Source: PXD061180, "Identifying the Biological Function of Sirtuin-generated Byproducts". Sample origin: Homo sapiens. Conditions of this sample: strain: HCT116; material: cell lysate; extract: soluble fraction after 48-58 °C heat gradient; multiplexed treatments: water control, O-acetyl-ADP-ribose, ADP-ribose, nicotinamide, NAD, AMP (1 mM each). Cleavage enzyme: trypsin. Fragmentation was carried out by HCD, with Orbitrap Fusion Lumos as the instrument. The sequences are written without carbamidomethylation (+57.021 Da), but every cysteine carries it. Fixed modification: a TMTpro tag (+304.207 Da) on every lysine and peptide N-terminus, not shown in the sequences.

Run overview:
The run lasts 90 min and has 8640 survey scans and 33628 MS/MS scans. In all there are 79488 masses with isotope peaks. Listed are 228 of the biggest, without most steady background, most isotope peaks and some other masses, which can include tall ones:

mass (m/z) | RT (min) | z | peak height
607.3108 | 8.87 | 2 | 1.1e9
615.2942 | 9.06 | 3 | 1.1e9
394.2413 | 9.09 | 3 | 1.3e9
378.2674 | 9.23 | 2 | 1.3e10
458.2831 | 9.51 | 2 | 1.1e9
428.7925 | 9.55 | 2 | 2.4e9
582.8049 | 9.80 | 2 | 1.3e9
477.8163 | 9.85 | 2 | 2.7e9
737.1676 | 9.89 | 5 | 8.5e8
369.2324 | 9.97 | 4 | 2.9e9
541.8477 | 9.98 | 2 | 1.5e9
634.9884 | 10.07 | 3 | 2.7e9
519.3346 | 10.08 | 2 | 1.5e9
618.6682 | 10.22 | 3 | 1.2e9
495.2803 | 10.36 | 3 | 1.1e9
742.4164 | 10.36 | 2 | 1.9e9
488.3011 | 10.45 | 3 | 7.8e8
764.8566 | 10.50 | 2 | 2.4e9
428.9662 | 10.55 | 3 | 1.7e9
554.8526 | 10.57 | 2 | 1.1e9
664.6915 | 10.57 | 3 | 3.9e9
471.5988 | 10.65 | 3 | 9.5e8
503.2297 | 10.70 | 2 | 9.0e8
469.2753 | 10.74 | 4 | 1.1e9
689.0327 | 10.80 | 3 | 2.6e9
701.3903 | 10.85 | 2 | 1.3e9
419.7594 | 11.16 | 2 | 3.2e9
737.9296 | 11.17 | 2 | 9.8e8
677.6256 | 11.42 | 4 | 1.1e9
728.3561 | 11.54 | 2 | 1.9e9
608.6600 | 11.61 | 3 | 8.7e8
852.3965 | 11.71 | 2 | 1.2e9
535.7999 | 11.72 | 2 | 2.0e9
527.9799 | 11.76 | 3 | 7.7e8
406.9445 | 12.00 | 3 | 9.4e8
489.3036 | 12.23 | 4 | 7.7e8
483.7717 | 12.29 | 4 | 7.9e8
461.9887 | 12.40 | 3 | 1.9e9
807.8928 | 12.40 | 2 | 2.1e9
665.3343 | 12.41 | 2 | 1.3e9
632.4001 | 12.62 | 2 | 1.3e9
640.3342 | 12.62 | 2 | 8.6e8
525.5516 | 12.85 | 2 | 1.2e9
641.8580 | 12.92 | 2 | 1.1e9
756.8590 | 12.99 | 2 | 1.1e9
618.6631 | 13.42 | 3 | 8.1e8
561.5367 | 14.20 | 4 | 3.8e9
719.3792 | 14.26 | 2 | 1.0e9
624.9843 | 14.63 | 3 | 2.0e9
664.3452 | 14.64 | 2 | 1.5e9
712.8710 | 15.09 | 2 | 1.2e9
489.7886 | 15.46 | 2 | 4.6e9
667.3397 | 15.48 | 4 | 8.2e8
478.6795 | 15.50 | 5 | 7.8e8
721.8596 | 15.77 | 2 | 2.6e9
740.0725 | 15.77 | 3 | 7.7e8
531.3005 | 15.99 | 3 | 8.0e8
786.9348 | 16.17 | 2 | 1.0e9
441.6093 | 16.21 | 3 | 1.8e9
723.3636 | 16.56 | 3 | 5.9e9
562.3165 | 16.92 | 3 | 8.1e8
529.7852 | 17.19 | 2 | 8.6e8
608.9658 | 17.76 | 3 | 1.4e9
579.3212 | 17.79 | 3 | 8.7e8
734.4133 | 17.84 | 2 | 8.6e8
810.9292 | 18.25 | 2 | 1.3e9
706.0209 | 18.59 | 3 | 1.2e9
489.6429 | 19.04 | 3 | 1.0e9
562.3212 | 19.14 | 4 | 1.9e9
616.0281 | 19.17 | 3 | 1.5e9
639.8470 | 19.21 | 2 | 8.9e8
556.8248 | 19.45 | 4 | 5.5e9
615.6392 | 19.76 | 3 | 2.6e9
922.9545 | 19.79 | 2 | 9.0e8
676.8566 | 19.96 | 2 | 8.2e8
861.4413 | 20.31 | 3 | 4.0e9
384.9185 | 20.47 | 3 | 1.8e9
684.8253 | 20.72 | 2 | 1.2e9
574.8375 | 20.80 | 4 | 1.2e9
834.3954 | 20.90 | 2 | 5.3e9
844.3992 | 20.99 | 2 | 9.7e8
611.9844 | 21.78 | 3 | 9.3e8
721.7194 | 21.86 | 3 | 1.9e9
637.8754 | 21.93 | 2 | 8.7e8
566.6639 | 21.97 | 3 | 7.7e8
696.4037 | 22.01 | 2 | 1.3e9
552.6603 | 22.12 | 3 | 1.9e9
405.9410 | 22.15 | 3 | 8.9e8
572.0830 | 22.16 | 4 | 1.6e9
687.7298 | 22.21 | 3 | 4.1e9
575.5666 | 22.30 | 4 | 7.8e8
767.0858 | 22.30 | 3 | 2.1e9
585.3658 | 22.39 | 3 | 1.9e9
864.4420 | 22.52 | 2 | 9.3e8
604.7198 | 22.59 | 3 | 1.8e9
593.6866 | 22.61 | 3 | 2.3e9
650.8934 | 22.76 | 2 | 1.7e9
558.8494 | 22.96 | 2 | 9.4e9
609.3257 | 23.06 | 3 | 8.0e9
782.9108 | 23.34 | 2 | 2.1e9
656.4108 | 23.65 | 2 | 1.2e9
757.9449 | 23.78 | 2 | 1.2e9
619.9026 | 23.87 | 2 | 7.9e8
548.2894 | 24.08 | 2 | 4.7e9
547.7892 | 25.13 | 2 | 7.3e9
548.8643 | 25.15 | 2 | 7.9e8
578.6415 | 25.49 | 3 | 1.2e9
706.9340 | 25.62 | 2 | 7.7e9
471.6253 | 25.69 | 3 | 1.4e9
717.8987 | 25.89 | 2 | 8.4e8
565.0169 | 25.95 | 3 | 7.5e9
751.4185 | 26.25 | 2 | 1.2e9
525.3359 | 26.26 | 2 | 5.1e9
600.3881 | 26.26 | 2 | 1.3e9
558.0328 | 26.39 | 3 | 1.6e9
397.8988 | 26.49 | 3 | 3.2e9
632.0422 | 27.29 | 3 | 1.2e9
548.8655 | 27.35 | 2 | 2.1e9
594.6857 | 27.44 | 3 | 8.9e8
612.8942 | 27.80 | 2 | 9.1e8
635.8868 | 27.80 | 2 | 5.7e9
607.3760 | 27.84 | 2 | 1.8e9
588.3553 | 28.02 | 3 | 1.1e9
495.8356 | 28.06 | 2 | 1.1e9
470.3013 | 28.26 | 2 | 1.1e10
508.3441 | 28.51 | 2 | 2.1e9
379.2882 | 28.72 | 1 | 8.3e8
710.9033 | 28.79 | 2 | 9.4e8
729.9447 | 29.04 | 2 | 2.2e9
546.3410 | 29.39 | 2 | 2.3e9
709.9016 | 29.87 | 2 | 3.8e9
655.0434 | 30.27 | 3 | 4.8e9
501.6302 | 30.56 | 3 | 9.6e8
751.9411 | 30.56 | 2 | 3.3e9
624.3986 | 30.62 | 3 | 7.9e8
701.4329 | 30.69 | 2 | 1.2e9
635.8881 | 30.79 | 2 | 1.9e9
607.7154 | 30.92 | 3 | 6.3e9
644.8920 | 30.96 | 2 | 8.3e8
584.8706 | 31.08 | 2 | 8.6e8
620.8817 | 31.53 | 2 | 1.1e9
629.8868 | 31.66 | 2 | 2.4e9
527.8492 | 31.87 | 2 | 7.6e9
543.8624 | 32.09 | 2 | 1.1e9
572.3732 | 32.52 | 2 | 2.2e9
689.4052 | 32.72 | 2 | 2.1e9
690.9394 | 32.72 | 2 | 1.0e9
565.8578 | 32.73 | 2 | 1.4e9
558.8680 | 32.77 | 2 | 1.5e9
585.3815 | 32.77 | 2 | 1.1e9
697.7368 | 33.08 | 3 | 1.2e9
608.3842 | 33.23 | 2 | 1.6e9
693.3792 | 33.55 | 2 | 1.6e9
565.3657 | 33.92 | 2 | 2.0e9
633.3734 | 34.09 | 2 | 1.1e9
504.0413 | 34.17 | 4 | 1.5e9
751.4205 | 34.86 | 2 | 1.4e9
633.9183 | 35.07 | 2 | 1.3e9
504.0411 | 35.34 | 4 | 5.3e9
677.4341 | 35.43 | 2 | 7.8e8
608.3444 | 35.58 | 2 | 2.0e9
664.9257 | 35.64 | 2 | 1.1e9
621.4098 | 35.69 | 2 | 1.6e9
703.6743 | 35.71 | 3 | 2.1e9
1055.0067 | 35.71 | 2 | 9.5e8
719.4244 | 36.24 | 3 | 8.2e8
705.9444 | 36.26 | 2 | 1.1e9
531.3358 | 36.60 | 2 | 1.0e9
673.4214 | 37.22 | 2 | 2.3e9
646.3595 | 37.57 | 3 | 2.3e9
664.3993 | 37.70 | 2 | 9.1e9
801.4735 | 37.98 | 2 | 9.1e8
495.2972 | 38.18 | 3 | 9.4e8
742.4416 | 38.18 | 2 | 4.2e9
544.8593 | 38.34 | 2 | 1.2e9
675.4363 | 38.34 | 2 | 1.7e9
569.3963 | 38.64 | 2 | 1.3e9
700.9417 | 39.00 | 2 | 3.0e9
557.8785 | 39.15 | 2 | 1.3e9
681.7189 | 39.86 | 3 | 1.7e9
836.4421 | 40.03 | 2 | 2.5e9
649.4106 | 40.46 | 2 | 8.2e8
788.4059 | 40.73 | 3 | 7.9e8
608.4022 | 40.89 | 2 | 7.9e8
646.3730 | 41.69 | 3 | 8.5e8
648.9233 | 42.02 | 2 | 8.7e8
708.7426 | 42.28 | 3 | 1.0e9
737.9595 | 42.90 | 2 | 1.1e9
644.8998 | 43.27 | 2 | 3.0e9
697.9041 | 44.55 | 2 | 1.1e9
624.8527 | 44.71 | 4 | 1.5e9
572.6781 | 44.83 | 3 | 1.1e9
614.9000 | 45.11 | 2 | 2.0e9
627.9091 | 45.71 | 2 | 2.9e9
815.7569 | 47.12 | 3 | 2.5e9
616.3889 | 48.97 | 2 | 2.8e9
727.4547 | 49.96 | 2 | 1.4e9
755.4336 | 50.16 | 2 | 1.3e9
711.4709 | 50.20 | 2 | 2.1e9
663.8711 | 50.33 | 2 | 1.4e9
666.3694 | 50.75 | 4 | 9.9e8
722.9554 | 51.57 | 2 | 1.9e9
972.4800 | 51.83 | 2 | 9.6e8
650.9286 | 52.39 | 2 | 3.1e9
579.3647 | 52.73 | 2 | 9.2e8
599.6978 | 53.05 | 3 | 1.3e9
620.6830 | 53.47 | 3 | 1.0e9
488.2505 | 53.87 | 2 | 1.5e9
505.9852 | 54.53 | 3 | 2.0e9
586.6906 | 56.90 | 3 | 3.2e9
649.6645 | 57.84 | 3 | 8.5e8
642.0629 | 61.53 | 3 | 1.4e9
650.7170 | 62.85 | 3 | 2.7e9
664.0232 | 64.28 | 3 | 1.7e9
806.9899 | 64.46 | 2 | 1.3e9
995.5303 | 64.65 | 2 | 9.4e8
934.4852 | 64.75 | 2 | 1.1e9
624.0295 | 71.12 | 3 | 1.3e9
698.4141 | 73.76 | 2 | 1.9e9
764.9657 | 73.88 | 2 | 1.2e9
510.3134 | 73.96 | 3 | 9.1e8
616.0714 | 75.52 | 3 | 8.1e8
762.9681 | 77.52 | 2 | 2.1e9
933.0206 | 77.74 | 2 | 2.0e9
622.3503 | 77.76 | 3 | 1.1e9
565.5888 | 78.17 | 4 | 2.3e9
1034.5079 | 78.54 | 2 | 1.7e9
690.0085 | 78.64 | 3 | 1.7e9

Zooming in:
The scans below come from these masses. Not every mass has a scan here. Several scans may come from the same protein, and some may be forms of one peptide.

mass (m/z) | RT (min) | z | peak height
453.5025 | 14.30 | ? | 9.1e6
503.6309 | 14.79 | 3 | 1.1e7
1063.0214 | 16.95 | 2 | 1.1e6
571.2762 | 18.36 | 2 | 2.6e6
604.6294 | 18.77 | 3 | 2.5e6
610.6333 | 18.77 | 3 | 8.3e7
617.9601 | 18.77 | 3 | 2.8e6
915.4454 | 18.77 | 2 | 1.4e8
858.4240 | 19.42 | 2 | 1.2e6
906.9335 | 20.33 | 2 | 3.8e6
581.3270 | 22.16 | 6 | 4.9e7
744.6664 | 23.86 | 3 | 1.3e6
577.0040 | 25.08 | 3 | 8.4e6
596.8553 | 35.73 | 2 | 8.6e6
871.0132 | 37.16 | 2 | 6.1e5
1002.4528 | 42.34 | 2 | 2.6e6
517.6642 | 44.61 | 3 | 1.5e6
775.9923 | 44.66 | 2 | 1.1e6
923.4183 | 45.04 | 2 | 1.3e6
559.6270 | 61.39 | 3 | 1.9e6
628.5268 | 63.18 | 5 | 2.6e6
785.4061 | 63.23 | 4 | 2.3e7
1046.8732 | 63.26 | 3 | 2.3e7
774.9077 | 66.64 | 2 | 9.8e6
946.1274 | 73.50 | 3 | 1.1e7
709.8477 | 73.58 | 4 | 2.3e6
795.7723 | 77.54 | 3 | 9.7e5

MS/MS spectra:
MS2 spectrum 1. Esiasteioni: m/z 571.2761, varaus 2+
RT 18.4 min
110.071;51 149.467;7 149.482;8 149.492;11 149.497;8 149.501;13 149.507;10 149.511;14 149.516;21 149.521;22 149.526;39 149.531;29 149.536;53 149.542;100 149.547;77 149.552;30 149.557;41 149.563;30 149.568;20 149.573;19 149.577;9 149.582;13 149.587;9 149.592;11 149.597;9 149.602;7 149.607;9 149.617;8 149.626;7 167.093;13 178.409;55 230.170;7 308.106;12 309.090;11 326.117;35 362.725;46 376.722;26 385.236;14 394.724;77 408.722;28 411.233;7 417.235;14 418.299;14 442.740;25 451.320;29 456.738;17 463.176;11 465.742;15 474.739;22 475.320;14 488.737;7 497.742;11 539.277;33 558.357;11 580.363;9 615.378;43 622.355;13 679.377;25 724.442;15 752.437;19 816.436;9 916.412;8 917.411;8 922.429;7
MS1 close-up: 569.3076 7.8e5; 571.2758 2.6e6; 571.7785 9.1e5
Fragment annotation: [(326.117, "y2"), (463.176, "y3"), (418.299, "b1"), (475.320, "b2"), (622.355, "b3"), (679.377, "b4"), (816.436, "b5"), (408.722, "b5++"), (488.737, "b6++"), (308.106, "y2-H2O"), (558.357, "b3-CH4SO"), (615.378, "b4-CH4SO"), (752.437, "b5-CH4SO"), (539.277, "parent-CH4SO++"), (110.071, "imm H")]
Rank 1: LGM[Oxidation]GHCF
Confidence in the match: 85%
Not ruled out: something else (15%)
Protein: RNA polymerase-associated protein CTR9 homolog (CTR9, Q6PD62)

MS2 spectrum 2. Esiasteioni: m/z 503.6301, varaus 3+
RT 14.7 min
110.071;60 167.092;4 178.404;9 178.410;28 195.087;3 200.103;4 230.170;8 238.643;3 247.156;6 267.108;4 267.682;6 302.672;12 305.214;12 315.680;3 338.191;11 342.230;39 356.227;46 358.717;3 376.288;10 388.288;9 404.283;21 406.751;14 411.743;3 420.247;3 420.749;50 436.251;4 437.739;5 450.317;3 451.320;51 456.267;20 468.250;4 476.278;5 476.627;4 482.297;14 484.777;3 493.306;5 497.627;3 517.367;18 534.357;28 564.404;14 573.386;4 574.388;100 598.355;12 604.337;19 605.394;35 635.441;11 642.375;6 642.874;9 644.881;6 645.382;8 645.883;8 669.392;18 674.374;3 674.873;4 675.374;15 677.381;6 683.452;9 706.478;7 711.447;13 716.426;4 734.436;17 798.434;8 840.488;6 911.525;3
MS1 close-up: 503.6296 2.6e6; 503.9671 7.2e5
Fragment annotation: [(451.320, "y1"), (598.355, "y2"), (669.392, "y3"), (798.434, "y4"), (468.250, "y5++"), (404.283, "b1"), (517.367, "b2"), (574.388, "b3"), (711.447, "b4"), (356.227, "b4++"), (840.488, "b5"), (420.749, "b5++"), (911.525, "b6"), (456.267, "b6++"), (534.357, "y2-CH4SO"), (605.394, "y3-CH4SO"), (734.436, "y4-CH4SO"), (436.251, "y5-CH4SO++"), (411.743, "b5-H2O++"), (376.288, "a1"), (683.452, "a4"), (482.297, "parent-CH4SO+++"), (497.627, "parent-H2O+++"), (167.092, "int GH-CO"), (195.087, "int GH"), (267.108, "int HE"), (110.071, "imm H"), (305.214, "intact tag")]
Rank 1: VLGHEAM[Oxidation]K
Confidence in the match: 99%
Protein: Ubiquitin-like modifier-activating enzyme 1 (UBA1, P22314)

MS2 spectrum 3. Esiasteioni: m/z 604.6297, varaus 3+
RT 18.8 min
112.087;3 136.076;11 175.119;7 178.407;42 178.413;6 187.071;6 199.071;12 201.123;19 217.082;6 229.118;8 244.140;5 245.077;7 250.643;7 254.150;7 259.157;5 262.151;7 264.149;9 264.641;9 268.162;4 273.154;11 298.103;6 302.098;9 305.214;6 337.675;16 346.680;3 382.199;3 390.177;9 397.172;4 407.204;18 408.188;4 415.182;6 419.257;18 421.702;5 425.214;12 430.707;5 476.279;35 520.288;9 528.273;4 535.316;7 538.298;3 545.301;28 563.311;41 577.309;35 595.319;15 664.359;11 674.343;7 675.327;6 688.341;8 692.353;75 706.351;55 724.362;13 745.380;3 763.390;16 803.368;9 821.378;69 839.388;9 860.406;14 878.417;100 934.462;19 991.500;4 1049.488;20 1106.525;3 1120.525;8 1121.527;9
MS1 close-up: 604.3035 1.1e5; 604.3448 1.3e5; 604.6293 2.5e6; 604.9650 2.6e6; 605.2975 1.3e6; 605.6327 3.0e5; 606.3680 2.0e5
Fragment annotation: [(175.119, "y1"), (262.151, "y2"), (425.214, "y3"), (538.298, "y4"), (595.319, "y5"), (706.351, "y6"), (821.378, "y7"), (934.462, "y8"), (1049.488, "y9"), (1120.525, "y10"), (419.257, "b1"), (476.279, "b2"), (563.311, "b3"), (692.353, "b4"), (763.390, "b5"), (878.417, "b6"), (991.500, "b7"), (1106.525, "b8"), (244.140, "y2-H2O"), (407.204, "y3-H2O"), (408.188, "y3-NH3"), (520.288, "y4-H2O"), (577.309, "y5-H2O"), (688.341, "y6-H2O"), (803.368, "y7-H2O"), (545.301, "b3-H2O"), (674.343, "b4-H2O"), (675.327, "b4-NH3"), (745.380, "b5-H2O"), (860.406, "b6-H2O"), (535.316, "a3"), (664.359, "a4"), (187.071, "int AD"), (199.071, "int SE-H2O"), (201.123, "int DI-CO"), (217.082, "int SE"), (229.118, "int DI"), (397.172, "int IDE[Dehydrated]G"), (415.182, "int ADID"), (112.087, "imm R-NH3"), (136.076, "imm Y"), (305.214, "intact tag"), (1121.527, "y10 13C")]
Rank 1: NGSEADIDE[Dehydrated]GLYSR
Confidence in the match: 45%
Not ruled out: NGSEADIDEGLYS[Dehydrated]R (35%); something else (20%)
Protein: Ubiquitin-like modifier-activating enzyme 1 (UBA1, P22314), if the peptide is right

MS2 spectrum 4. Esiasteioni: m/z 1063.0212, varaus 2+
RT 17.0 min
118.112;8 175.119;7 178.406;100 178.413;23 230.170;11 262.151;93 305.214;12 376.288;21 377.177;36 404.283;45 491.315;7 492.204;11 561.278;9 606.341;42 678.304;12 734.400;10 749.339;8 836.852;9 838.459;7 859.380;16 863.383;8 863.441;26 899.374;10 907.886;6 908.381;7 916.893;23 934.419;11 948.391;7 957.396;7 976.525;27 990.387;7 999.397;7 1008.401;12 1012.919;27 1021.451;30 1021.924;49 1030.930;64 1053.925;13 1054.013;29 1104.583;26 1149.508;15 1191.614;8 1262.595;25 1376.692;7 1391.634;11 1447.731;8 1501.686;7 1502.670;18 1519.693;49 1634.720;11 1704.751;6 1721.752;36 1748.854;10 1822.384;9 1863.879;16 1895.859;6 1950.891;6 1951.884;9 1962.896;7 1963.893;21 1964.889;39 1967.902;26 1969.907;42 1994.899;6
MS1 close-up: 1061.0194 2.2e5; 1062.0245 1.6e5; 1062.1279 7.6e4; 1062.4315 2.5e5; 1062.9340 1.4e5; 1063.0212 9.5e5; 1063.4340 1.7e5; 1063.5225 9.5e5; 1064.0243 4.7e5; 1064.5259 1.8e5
Fragment annotation: [(175.119, "y1"), (262.151, "y2"), (377.177, "y3"), (492.204, "y4"), (678.304, "y6"), (749.339, "y7"), (863.383, "y8"), (934.419, "y9"), (1021.451, "y10"), (1149.508, "y11"), (1262.595, "y12"), (1391.634, "y13"), (1519.693, "y14"), (1634.720, "y15"), (1721.752, "y16"), (404.283, "b1"), (491.315, "b2"), (606.341, "b3"), (734.400, "b4"), (863.441, "b5"), (976.525, "b6"), (1104.583, "b7"), (1191.614, "b8"), (1376.692, "b10"), (1447.731, "b11"), (1748.854, "b14"), (1863.879, "b15"), (1501.686, "y14-H2O"), (1502.670, "y14-NH3"), (376.288, "a1"), (1054.013, "parent-H2O++"), (305.214, "intact tag")]
Rank 1: VSDQELQSANASVDDSR
Confidence in the match: 99%
Protein: Ubiquitin-like modifier-activating enzyme 1 (UBA1, P22314)

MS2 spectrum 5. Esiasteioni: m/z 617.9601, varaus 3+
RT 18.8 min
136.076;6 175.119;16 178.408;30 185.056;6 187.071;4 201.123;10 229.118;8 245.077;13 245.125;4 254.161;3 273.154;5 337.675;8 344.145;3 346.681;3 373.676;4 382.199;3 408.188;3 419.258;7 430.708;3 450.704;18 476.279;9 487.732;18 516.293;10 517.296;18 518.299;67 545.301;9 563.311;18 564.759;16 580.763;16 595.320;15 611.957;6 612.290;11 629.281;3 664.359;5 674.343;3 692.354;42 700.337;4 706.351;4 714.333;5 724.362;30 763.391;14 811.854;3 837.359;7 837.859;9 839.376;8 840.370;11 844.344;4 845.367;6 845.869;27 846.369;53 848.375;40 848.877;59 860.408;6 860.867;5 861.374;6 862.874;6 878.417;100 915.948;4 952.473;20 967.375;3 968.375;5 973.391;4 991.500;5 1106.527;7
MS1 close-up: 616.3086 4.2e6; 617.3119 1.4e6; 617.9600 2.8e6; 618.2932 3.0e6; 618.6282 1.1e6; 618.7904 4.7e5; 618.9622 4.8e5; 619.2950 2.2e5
Fragment annotation: nothing assigned
Rank 1: no peptide assigned

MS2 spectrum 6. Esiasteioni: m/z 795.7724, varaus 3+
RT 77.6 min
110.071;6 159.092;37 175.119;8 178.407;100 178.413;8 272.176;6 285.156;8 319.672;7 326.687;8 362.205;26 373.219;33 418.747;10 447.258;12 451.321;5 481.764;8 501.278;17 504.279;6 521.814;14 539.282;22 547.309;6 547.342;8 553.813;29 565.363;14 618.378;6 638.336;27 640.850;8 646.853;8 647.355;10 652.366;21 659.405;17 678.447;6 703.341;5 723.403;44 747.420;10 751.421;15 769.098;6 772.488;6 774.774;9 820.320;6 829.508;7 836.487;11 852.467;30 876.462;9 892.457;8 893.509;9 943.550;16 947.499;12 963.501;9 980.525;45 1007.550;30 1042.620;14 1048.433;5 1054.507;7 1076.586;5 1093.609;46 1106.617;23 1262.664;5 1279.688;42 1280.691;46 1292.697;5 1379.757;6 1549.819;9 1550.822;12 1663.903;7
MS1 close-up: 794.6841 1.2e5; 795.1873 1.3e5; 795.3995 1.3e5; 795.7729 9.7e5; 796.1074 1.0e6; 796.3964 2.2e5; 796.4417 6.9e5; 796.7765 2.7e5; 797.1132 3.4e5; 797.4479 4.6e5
Fragment annotation: [(175.119, "y1"), (373.219, "y3"), (501.278, "y4"), (638.336, "y5"), (319.672, "y5++"), (751.421, "y6"), (852.467, "y7"), (980.525, "y8"), (1093.609, "y9"), (547.309, "y9++"), (1279.688, "y10"), (1549.819, "y13"), (539.282, "b2"), (652.366, "b3"), (723.403, "b4"), (836.487, "b5"), (893.509, "b6"), (1007.550, "b7"), (1106.617, "b8"), (1292.697, "b9"), (963.501, "y8-NH3"), (481.764, "y8-H2O++"), (1076.586, "y9-NH3"), (1262.664, "y10-NH3"), (659.405, "b4-CH4SO"), (772.488, "b5-CH4SO"), (829.508, "b6-CH4SO"), (943.550, "b7-CH4SO"), (1042.620, "b8-CH4SO"), (285.156, "int LGN"), (110.071, "imm H"), (159.092, "imm W"), (1280.691, "y10 13C"), (1550.822, "y13 13C")]
Rank 1: SM[Oxidation]LALGNVWLQTLHQPTR
Confidence in the match: 99%
Protein: RNA polymerase-associated protein CTR9 homolog (CTR9, Q6PD62)

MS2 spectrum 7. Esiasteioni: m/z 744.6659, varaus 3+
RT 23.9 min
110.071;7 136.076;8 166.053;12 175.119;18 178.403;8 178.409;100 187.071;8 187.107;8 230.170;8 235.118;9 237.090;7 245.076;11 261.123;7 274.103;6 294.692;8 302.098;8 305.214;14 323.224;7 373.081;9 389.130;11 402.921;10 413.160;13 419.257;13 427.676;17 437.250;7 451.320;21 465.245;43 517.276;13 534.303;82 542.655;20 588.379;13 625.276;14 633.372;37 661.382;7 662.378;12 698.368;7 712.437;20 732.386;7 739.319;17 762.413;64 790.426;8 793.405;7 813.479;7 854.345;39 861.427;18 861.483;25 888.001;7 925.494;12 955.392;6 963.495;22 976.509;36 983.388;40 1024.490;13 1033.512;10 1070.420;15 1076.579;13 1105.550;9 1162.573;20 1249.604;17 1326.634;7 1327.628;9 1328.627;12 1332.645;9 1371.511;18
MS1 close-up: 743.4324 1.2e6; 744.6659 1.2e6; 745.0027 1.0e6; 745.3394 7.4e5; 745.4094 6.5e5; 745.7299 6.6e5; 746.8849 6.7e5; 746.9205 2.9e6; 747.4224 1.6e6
Fragment annotation: [(175.119, "y1"), (437.250, "y3"), (534.303, "y4"), (633.372, "y5"), (762.413, "y6"), (861.483, "y7"), (976.509, "y8"), (1105.550, "y9"), (1162.573, "y10"), (1249.604, "y11"), (465.245, "b1"), (625.276, "b2"), (739.319, "b3"), (854.345, "b4"), (983.388, "b5"), (1070.420, "b6"), (1371.511, "b9"), (517.276, "y4-NH3"), (955.392, "a5"), (187.071, "int GE"), (245.076, "int DE"), (261.123, "int PY"), (274.103, "int ESG"), (302.098, "int GED"), (389.130, "int DESG"), (136.076, "imm Y"), (305.214, "intact tag")]
Rank 1: CCNDESGEDVEVPYVR
Confidence in the match: 99%
Protein: Ubiquitin-like modifier-activating enzyme 1 (UBA1, P22314)

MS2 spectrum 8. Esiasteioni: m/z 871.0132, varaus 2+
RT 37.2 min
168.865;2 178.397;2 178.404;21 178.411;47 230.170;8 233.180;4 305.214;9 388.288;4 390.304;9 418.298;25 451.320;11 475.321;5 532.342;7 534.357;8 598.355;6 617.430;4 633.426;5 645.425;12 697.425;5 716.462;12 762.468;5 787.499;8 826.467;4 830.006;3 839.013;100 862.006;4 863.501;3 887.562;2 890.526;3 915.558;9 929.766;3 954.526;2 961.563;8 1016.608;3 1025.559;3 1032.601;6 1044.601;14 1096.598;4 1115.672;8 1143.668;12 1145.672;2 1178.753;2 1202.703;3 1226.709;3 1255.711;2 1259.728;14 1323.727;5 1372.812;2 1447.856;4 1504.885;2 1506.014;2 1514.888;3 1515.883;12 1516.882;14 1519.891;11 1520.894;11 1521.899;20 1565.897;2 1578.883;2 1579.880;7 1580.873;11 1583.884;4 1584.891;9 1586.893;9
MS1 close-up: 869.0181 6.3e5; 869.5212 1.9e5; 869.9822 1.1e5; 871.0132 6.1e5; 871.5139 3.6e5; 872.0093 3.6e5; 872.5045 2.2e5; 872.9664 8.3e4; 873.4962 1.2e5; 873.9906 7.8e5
Fragment annotation: [(451.320, "y1"), (598.355, "y2"), (697.425, "y3"), (826.467, "y4"), (954.526, "y5"), (1025.559, "y6"), (1096.598, "y7"), (1323.727, "y10"), (418.298, "b1"), (475.321, "b2"), (532.342, "b3"), (645.425, "b4"), (716.462, "b5"), (787.499, "b6"), (915.558, "b7"), (1044.601, "b8"), (1143.668, "b9"), (534.357, "y2-CH4SO"), (633.426, "y3-CH4SO"), (762.468, "y4-CH4SO"), (890.526, "y5-CH4SO"), (961.563, "y6-CH4SO"), (1032.601, "y7-CH4SO"), (1202.703, "y9-CH4SO"), (1259.728, "y10-CH4SO"), (1226.709, "b10-CH4SO"), (390.304, "a1"), (617.430, "a4"), (887.562, "a7"), (1016.608, "a8"), (1115.672, "a9"), (839.013, "parent-CH4SO++"), (862.006, "parent-H2O++"), (305.214, "intact tag")]
Rank 1: IGGLAAQEVM[Oxidation]K
Confidence in the match: 99%
Protein: Ubiquitin-like modifier-activating enzyme 1 (UBA1, P22314)

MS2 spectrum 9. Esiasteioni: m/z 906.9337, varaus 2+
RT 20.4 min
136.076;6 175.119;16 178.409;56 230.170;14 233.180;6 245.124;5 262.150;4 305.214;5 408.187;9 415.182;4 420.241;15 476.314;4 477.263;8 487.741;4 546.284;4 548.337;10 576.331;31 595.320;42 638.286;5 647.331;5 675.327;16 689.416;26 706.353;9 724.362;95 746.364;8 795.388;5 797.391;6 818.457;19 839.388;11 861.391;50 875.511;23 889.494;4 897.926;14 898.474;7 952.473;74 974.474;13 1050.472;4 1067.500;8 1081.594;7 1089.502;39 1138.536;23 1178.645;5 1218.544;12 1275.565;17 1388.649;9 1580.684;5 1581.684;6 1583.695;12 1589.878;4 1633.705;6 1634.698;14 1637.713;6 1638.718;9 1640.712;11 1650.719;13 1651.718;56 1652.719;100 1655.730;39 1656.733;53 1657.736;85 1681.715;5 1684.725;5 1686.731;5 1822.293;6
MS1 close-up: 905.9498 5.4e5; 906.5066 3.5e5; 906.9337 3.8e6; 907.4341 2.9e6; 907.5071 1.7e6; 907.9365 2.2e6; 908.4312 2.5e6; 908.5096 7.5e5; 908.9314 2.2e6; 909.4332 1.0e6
Fragment annotation: [(175.119, "y1"), (262.150, "y2"), (595.320, "y5"), (724.362, "y6"), (839.388, "y7"), (952.473, "y8"), (1067.500, "y9"), (1138.536, "y10"), (546.284, "b3"), (675.327, "b4"), (746.364, "b5"), (861.391, "b6"), (974.474, "b7"), (1089.502, "b8"), (1218.544, "b9"), (1275.565, "b10"), (1388.649, "b11"), (245.124, "y2-NH3"), (408.187, "y3-NH3"), (706.353, "y6-H2O"), (1050.472, "y9-NH3"), (647.331, "a4"), (897.926, "parent-H2O++"), (415.182, "int ADID"), (136.076, "imm Y"), (305.214, "intact tag")]
Rank 1: N[Ammonia-loss]GSEADIDEGLYSR
Confidence in the match: 70%
Not ruled out: something else (30%)
Protein: Ubiquitin-like modifier-activating enzyme 1 (UBA1, P22314), if the peptide is right

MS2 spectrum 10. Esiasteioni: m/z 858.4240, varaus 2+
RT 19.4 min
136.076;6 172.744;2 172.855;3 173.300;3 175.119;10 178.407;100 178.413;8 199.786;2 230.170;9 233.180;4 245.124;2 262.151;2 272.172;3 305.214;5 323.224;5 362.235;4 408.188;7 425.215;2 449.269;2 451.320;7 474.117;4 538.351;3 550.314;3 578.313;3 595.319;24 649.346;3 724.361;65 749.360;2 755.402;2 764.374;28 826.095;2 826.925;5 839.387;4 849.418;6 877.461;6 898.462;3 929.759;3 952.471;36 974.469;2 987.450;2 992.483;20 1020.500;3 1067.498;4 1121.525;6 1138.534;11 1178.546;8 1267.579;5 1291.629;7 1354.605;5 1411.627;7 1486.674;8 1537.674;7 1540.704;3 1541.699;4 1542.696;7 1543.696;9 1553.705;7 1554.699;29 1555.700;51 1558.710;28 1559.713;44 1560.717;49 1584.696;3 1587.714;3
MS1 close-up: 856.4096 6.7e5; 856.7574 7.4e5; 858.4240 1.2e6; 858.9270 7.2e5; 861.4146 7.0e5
Fragment annotation: [(175.119, "y1"), (262.151, "y2"), (425.215, "y3"), (595.319, "y5"), (724.361, "y6"), (839.387, "y7"), (952.471, "y8"), (1067.498, "y9"), (1138.534, "y10"), (1267.579, "y11"), (1354.605, "y12"), (362.235, "b1"), (449.269, "b2"), (578.313, "b3"), (649.346, "b4"), (764.374, "b5"), (877.461, "b6"), (992.483, "b7"), (1121.525, "b8"), (1178.546, "b9"), (1291.629, "b10"), (245.124, "y2-NH3"), (408.188, "y3-NH3"), (974.469, "b7-H2O"), (550.314, "a3"), (849.418, "parent-H2O++"), (136.076, "imm Y"), (305.214, "intact tag")]
Rank 1: GSEADIDEGLYSR
Confidence in the match: 99%
Protein: Ubiquitin-like modifier-activating enzyme 1 (UBA1, P22314)

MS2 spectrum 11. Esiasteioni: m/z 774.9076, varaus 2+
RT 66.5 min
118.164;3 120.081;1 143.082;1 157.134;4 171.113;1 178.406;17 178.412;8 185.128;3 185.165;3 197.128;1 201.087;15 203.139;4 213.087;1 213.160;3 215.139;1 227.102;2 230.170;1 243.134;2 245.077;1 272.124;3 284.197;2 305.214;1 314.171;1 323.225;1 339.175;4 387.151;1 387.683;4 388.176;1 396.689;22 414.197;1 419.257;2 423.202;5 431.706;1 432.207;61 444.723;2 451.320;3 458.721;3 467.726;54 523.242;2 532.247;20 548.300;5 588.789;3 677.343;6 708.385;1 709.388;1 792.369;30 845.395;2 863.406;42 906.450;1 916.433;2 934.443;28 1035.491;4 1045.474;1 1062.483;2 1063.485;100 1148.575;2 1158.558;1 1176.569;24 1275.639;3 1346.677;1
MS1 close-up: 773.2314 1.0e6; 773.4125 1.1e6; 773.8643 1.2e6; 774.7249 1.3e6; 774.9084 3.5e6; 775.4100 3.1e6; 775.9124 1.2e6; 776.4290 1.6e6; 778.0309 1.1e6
Fragment annotation: [(203.139, "y2"), (419.257, "b1"), (548.300, "b2"), (677.343, "b3"), (792.369, "b4"), (863.406, "b5"), (934.443, "b6"), (1063.485, "b7"), (1176.569, "b8"), (1275.639, "b9"), (1346.677, "b10"), (185.128, "y2-H2O"), (845.395, "b5-H2O"), (916.433, "b6-H2O"), (1045.474, "b7-H2O"), (1158.558, "b8-H2O"), (906.450, "a6"), (1035.491, "a7"), (1148.575, "a8"), (143.082, "int AA"), (171.113, "int VA"), (185.165, "int LV-CO"), (201.087, "int AE"), (213.160, "int LV"), (215.139, "int EL-CO"), (243.134, "int EL"), (245.077, "int ED"), (272.124, "int AAE"), (284.197, "int LVA"), (314.171, "int AEL"), (387.151, "int EDAA"), (305.214, "intact tag")]
Rank 1: NEEDAAELVALA
Confidence in the match: 99%
Protein: Ubiquitin-like modifier-activating enzyme 1 (UBA1, P22314)

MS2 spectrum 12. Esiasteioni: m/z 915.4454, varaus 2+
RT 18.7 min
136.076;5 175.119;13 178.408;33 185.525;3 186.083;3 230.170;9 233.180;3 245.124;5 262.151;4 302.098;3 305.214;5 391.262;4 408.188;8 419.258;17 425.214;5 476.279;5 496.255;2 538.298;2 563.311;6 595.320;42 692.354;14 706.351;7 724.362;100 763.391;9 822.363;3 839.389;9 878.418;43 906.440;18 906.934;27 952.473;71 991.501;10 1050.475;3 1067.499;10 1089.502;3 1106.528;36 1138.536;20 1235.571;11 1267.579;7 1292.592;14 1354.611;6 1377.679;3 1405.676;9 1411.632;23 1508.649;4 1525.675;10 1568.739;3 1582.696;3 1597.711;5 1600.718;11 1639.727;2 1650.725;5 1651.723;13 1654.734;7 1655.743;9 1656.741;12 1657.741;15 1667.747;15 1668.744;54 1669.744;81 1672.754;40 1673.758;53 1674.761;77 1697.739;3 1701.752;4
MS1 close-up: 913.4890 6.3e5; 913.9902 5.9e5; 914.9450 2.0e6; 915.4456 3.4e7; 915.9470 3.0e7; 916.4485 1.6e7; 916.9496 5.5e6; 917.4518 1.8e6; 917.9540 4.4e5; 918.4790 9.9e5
Compared with scan 10, the neutral mass is about 114.04 Da heavier. Recurring here: scan 10's y5, y6, y7, y8, y9, y10, y11 and y12. Moved by the same mass: that scan's b1 to 476.279 (b2 here), b2 to 563.311 (b3 here), b3 to 692.354 (b4 here), b4 to 763.391 (b5 here), b5 to 878.418 (b6 here).
Fragment annotation: [(175.119, "y1"), (262.151, "y2"), (425.214, "y3"), (538.298, "y4"), (595.320, "y5"), (724.362, "y6"), (839.389, "y7"), (952.473, "y8"), (1067.499, "y9"), (1138.536, "y10"), (1267.579, "y11"), (1354.611, "y12"), (1411.632, "y13"), (419.258, "b1"), (476.279, "b2"), (563.311, "b3"), (692.354, "b4"), (763.391, "b5"), (878.418, "b6"), (991.501, "b7"), (1106.528, "b8"), (1235.571, "b9"), (1292.592, "b10"), (1405.676, "b11"), (1568.739, "b12"), (245.124, "y2-NH3"), (408.188, "y3-NH3"), (706.351, "y6-H2O"), (822.363, "y7-NH3"), (1050.475, "y9-NH3"), (1089.502, "b8-NH3"), (391.262, "a1"), (1377.679, "a11"), (906.440, "parent-H2O++"), (906.934, "parent-NH3++"), (302.098, "int DEG"), (136.076, "imm Y"), (305.214, "intact tag")]
Rank 1: NGSEADIDEGLYSR
Confidence in the match: 99%
Protein: Ubiquitin-like modifier-activating enzyme 1 (UBA1, P22314)

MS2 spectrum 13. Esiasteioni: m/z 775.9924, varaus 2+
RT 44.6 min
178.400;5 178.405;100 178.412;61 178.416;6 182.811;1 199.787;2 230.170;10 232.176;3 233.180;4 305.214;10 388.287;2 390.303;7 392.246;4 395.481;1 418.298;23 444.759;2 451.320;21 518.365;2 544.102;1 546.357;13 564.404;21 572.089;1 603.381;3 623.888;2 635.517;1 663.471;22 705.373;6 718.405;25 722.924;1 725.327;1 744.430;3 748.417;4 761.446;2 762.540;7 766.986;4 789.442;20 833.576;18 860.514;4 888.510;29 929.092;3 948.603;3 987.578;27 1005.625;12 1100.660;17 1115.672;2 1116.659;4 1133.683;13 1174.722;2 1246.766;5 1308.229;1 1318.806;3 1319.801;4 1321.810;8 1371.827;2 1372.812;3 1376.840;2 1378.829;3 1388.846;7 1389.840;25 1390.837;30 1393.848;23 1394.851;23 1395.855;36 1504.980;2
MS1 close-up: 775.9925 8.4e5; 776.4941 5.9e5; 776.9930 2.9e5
Fragment annotation: [(451.320, "y1"), (564.404, "y2"), (663.471, "y3"), (762.540, "y4"), (833.576, "y5"), (948.603, "y6"), (1005.625, "y7"), (1133.683, "y8"), (418.298, "b1"), (546.357, "b2"), (603.381, "b3"), (718.405, "b4"), (789.442, "b5"), (888.510, "b6"), (987.578, "b7"), (1100.660, "b8"), (1115.672, "y8-H2O"), (1116.659, "y8-NH3"), (390.303, "a1"), (518.365, "a2"), (761.446, "a5"), (860.514, "a6"), (766.986, "parent-H2O++"), (305.214, "intact tag")]
Rank 1: LQGDAVVLK
Confidence in the match: 99%
Protein: Immunoglobulin superfamily member 8 (IGSF8, Q969P0)

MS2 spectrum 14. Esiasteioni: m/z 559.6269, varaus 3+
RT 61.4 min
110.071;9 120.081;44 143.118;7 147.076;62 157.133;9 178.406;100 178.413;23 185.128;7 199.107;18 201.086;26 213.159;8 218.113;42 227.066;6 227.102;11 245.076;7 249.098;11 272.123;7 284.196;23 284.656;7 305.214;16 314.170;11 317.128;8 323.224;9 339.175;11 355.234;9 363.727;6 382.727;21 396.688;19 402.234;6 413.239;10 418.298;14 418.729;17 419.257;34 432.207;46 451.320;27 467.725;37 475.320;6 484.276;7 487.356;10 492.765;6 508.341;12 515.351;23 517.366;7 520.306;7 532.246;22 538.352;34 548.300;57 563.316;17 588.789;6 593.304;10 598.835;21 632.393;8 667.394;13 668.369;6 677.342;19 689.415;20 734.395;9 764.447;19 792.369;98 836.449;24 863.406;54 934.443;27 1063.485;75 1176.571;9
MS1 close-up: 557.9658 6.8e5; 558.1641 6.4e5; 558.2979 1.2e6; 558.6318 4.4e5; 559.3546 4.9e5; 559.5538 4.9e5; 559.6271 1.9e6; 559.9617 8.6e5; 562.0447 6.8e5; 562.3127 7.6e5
Relative to scan 11, the neutral mass is about 128.06 Da heavier. Recurring here: that scan's b1, b2, b3, b4, b5, b6, b7 and b8.
Fragment annotation: [(147.076, "y1"), (218.113, "y2"), (402.234, "y4"), (419.257, "b1"), (548.300, "b2"), (677.342, "b3"), (792.369, "b4"), (863.406, "b5"), (934.443, "b6"), (1063.485, "b7"), (1176.571, "b8"), (201.086, "y2-NH3"), (314.170, "y3-NH3"), (484.276, "y5-NH3"), (520.306, "a2"), (272.123, "int AAE"), (284.196, "int LVA"), (355.234, "int VALA"), (413.239, "int AELV"), (305.214, "intact tag")]
Rank 1: NEEDAAELVALAQ
Confidence in the match: 99%
Protein: Ubiquitin-like modifier-activating enzyme 1 (UBA1, P22314)

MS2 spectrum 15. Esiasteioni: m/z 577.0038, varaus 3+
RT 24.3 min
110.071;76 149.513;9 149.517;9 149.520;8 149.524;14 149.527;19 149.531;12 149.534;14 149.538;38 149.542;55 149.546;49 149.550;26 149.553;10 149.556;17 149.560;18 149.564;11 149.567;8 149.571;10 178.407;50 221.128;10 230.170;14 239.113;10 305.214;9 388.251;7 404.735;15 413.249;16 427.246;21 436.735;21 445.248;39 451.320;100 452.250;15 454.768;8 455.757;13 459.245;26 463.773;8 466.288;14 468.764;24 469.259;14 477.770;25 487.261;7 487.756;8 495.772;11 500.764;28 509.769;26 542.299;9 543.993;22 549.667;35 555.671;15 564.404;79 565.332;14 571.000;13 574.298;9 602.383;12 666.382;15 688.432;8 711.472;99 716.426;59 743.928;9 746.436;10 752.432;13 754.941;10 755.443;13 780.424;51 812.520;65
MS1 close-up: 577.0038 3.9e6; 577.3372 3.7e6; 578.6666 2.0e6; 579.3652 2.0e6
Fragment annotation: [(451.320, "y1"), (564.404, "y2"), (711.472, "y3"), (812.520, "y4"), (452.250, "b1"), (565.332, "b2"), (666.382, "b3"), (780.424, "b4"), (459.245, "b5++"), (509.769, "b6++"), (466.288, "y5-H2O++"), (602.383, "b3-CH4SO"), (716.426, "b4-CH4SO"), (500.764, "b6-H2O++"), (574.298, "b7-H2O++"), (752.432, "a4"), (555.671, "parent-CH4SO+++"), (571.000, "parent-H2O+++"), (239.113, "int HT"), (110.071, "imm H"), (305.214, "intact tag")]
Rank 1: M[Oxidation]LTNHTFIK
Confidence in the match: 99%
Protein: Dual specificity mitogen-activated protein kinase kinase 2 (MAP2K2, P36507)

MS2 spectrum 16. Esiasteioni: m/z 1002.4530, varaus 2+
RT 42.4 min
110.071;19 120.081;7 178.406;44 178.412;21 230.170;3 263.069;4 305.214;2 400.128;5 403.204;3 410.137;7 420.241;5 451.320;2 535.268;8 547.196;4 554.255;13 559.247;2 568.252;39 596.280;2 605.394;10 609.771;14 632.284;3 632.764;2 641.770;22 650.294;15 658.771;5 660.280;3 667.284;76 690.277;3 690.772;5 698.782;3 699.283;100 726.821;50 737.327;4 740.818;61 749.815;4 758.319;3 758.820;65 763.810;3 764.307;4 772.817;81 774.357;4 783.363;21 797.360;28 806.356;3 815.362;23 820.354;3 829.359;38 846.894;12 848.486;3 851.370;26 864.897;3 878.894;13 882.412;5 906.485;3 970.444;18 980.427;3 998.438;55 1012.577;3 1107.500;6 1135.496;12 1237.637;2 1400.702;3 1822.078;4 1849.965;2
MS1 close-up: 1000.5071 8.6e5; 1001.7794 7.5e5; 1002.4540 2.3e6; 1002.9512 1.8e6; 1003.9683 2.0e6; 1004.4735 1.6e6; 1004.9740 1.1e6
Fragment annotation: [(420.241, "b1"), (535.268, "b2"), (650.294, "b3"), (737.327, "b4"), (851.370, "b5"), (998.438, "b6"), (1135.496, "b7"), (568.252, "b7++"), (641.770, "b8++"), (699.283, "b9++"), (772.817, "b10++"), (829.359, "b11++"), (878.894, "b12++"), (632.284, "b3-H2O"), (980.427, "b6-H2O"), (559.247, "b7-H2O++"), (632.764, "b8-H2O++"), (690.277, "b9-H2O++"), (690.772, "b9-NH3++"), (763.810, "b10-H2O++"), (764.307, "b10-NH3++"), (820.354, "b11-H2O++"), (970.444, "a6"), (1107.500, "a7"), (263.069, "int M[Oxidation]D"), (400.128, "int HM[Oxidation]D"), (410.137, "int M[Oxidation]DF"), (547.196, "int FHM[Oxidation]D"), (110.071, "imm H"), (120.081, "imm F"), (305.214, "intact tag")]
Rank 1: DDDSNFHM[Oxidation]DFIVAAS
Confidence in the match: 99%
Protein: Ubiquitin-like modifier-activating enzyme 1 (UBA1, P22314)

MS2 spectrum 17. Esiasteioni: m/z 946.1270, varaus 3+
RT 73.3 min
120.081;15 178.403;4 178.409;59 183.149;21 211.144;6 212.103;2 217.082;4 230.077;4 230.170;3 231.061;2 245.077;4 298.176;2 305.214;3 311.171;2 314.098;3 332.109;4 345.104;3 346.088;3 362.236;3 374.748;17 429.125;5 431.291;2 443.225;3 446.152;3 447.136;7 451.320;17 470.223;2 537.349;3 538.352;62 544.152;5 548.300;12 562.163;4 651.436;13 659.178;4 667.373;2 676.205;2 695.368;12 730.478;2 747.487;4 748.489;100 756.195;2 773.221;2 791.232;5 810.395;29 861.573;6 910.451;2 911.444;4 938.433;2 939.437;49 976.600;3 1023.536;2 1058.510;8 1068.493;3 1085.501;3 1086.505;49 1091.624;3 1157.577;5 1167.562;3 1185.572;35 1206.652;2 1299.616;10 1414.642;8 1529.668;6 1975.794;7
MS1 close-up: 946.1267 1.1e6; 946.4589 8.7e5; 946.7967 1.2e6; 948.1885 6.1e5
Fragment annotation: [(451.320, "y1"), (538.352, "y2"), (651.436, "y3"), (748.489, "y4"), (374.748, "y4++"), (861.573, "y5"), (431.291, "y5++"), (976.600, "y6"), (1091.624, "y7"), (1206.652, "y8"), (362.236, "b1"), (548.300, "b3"), (695.368, "b4"), (810.395, "b5"), (939.437, "b6"), (1086.505, "b7"), (1185.572, "b8"), (1299.616, "b9"), (1414.642, "b10"), (1529.668, "b11"), (1975.794, "b15"), (730.478, "y4-H2O"), (1068.493, "b7-H2O"), (1167.562, "b8-H2O"), (667.373, "a4"), (911.444, "a6"), (1058.510, "a7"), (1157.577, "a8"), (183.149, "int LP-CO"), (211.144, "int LP"), (217.082, "int DT"), (230.077, "int ND"), (231.061, "int DD"), (245.077, "int DE"), (298.176, "int PIS"), (314.098, "int DDT-H2O"), (332.109, "int DDT"), (345.104, "int NDD"), (346.088, "int DDD"), (446.152, "int NDDT"), (447.136, "int DDTD"), (120.081, "imm F"), (305.214, "intact tag")]
Rank 1: GGEFDEFVNDDTDDDLPISK
Confidence in the match: 99%
Protein: RNA polymerase-associated protein CTR9 homolog (CTR9, Q6PD62)

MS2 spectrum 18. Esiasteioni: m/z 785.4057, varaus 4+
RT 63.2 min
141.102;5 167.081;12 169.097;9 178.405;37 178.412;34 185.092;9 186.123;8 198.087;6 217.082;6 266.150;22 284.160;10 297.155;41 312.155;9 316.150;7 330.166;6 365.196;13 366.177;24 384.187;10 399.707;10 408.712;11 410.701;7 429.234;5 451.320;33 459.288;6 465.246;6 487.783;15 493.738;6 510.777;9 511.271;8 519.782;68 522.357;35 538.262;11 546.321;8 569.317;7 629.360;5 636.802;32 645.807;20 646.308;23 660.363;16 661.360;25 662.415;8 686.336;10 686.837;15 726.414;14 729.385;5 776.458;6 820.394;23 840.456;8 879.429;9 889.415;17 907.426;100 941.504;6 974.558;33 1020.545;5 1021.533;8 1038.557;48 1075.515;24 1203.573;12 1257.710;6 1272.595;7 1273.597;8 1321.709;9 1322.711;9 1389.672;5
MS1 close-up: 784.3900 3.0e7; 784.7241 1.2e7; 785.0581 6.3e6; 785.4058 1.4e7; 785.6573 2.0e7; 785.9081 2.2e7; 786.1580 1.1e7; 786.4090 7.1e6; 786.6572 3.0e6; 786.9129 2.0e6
Fragment annotation: [(451.320, "y1"), (522.357, "y2"), (726.414, "y4"), (840.456, "y5"), (941.504, "y6"), (1038.557, "y7"), (519.782, "y7++"), (569.317, "y8++"), (1321.709, "y10"), (661.360, "y10++"), (459.288, "b2"), (546.321, "b3"), (660.363, "b4"), (820.394, "b5"), (907.426, "b6"), (1075.515, "b8"), (1203.573, "b9"), (1389.672, "b11"), (662.415, "y4-CH4SO"), (776.458, "y5-CH4SO"), (974.558, "y7-CH4SO"), (1020.545, "y7-H2O"), (1021.533, "y7-NH3"), (487.783, "y7-CH4SO++"), (510.777, "y7-H2O++"), (511.271, "y7-NH3++"), (1257.710, "y10-CH4SO"), (629.360, "y10-CH4SO++"), (889.415, "b6-H2O"), (1272.595, "b10-H2O"), (879.429, "a6"), (141.102, "int PA-CO"), (167.081, "int SP-H2O"), (169.097, "int PA"), (185.092, "int SP"), (217.082, "int SE"), (266.150, "int VPS-H2O"), (284.160, "int VPS"), (297.155, "int PAQ"), (312.155, "int LSE-H2O"), (316.150, "int SEV"), (330.166, "int LSE"), (384.187, "int SPAQ"), (429.234, "int VLSE"), (1273.597, "b10-H2O 13C"), (1322.711, "y10 13C")]
Rank 1: PGSNCSPAQSVLSEVPSVPTNGM[Oxidation]AK
Confidence in the match: 99%
Protein: Ubiquitin-like modifier-activating enzyme 1 (UBA1, P22314)

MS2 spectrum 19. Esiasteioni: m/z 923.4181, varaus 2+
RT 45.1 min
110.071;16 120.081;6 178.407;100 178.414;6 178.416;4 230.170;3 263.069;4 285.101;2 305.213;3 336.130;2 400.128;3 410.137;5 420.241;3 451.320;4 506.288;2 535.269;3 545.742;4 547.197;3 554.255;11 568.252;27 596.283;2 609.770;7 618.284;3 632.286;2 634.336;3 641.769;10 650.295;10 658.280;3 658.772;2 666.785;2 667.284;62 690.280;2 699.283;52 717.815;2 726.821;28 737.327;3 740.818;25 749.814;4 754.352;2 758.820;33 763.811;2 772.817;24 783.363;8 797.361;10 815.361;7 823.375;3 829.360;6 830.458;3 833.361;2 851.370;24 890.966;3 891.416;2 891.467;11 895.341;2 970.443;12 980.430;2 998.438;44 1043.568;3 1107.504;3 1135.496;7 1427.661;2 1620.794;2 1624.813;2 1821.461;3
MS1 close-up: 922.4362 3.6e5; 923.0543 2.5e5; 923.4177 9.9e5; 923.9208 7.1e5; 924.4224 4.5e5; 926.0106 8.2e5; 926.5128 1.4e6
Relative to scan 16, this peptide measures about 158.07 Da lighter. Shared peaks include scan 16's b5, b6, b7, b7++, b8++, b9++, b10++ and b11++.
Fragment annotation: [(420.241, "b1"), (535.269, "b2"), (650.295, "b3"), (737.327, "b4"), (851.370, "b5"), (998.438, "b6"), (1135.496, "b7"), (568.252, "b7++"), (641.769, "b8++"), (699.283, "b9++"), (772.817, "b10++"), (829.360, "b11++"), (632.286, "b3-H2O"), (833.361, "b5-H2O"), (980.430, "b6-H2O"), (690.280, "b9-H2O++"), (763.811, "b10-H2O++"), (823.375, "a5"), (970.443, "a6"), (1107.504, "a7"), (891.416, "parent-CH4SO++"), (400.128, "int HM[Oxidation]D"), (410.137, "int M[Oxidation]DF"), (547.197, "int FHM[Oxidation]D"), (110.071, "imm H"), (120.081, "imm F"), (305.213, "intact tag")]
Rank 1: DDDSNFHM[Oxidation]DFIVA
Confidence in the match: 99%
Protein: Ubiquitin-like modifier-activating enzyme 1 (UBA1, P22314)

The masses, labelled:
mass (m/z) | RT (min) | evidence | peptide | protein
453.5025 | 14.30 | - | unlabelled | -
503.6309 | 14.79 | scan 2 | VLGHEAM[Oxidation]K | UBA1
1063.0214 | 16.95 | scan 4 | VSDQELQSANASVDDSR | UBA1
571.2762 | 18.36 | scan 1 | LGM[Oxidation]GHCF | CTR9
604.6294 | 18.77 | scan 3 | NGSEADIDE[Dehydrated]GLYSR (only a guess) | UBA1, if the peptide is right
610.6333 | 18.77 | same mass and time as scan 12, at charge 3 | NGSEADIDEGLYSR | UBA1
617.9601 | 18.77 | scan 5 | unlabelled | -
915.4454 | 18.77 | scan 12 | NGSEADIDEGLYSR | UBA1
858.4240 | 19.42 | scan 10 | GSEADIDEGLYSR | UBA1
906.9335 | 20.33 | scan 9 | N[Ammonia-loss]GSEADIDEGLYSR (uncertain) | UBA1, if the peptide is right
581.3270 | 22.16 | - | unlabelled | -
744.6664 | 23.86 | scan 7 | CCNDESGEDVEVPYVR | UBA1
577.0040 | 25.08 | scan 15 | M[Oxidation]LTNHTFIK | MAP2K2
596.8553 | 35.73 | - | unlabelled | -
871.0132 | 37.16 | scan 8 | IGGLAAQEVM[Oxidation]K | UBA1
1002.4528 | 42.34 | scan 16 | DDDSNFHM[Oxidation]DFIVAAS | UBA1
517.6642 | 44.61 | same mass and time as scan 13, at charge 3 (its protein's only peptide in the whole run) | LQGDAVVLK | IGSF8 (rests on one peptide)
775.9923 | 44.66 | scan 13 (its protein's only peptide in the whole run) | LQGDAVVLK | IGSF8 (rests on one peptide)
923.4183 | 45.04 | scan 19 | DDDSNFHM[Oxidation]DFIVA | UBA1
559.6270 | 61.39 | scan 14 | NEEDAAELVALAQ | UBA1
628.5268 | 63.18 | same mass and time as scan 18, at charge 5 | PGSNCSPAQSVLSEVPSVPTNGM[Oxidation]AK | UBA1
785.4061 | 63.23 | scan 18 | PGSNCSPAQSVLSEVPSVPTNGM[Oxidation]AK | UBA1
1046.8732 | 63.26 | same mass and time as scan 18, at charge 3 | PGSNCSPAQSVLSEVPSVPTNGM[Oxidation]AK | UBA1
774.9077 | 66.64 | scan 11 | NEEDAAELVALA | UBA1
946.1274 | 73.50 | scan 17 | GGEFDEFVNDDTDDDLPISK | CTR9
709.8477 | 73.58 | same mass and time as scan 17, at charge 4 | GGEFDEFVNDDTDDDLPISK | CTR9
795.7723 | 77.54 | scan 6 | SM[Oxidation]LALGNVWLQTLHQPTR | CTR9

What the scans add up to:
- Scans 1, 6 and 17: 3 peptides of RNA polymerase-associated protein CTR9 homolog (CTR9, Q6PD62). These scans cover residues 202-208, 603-620 and 914-933 of its 1173 residues.
- Scans 2, 4, 7, 8, 10, 11, 12, 14, 16, 18 and 19: 11 peptides of Ubiquitin-like modifier-activating enzyme 1 (UBA1, P22314). These scans cover residues 19-57, 61-68, 351-363, 401-411, 809-825, 852-866 and 1039-1054 of its 1058 residues. Scans 3 and 9 may belong here too.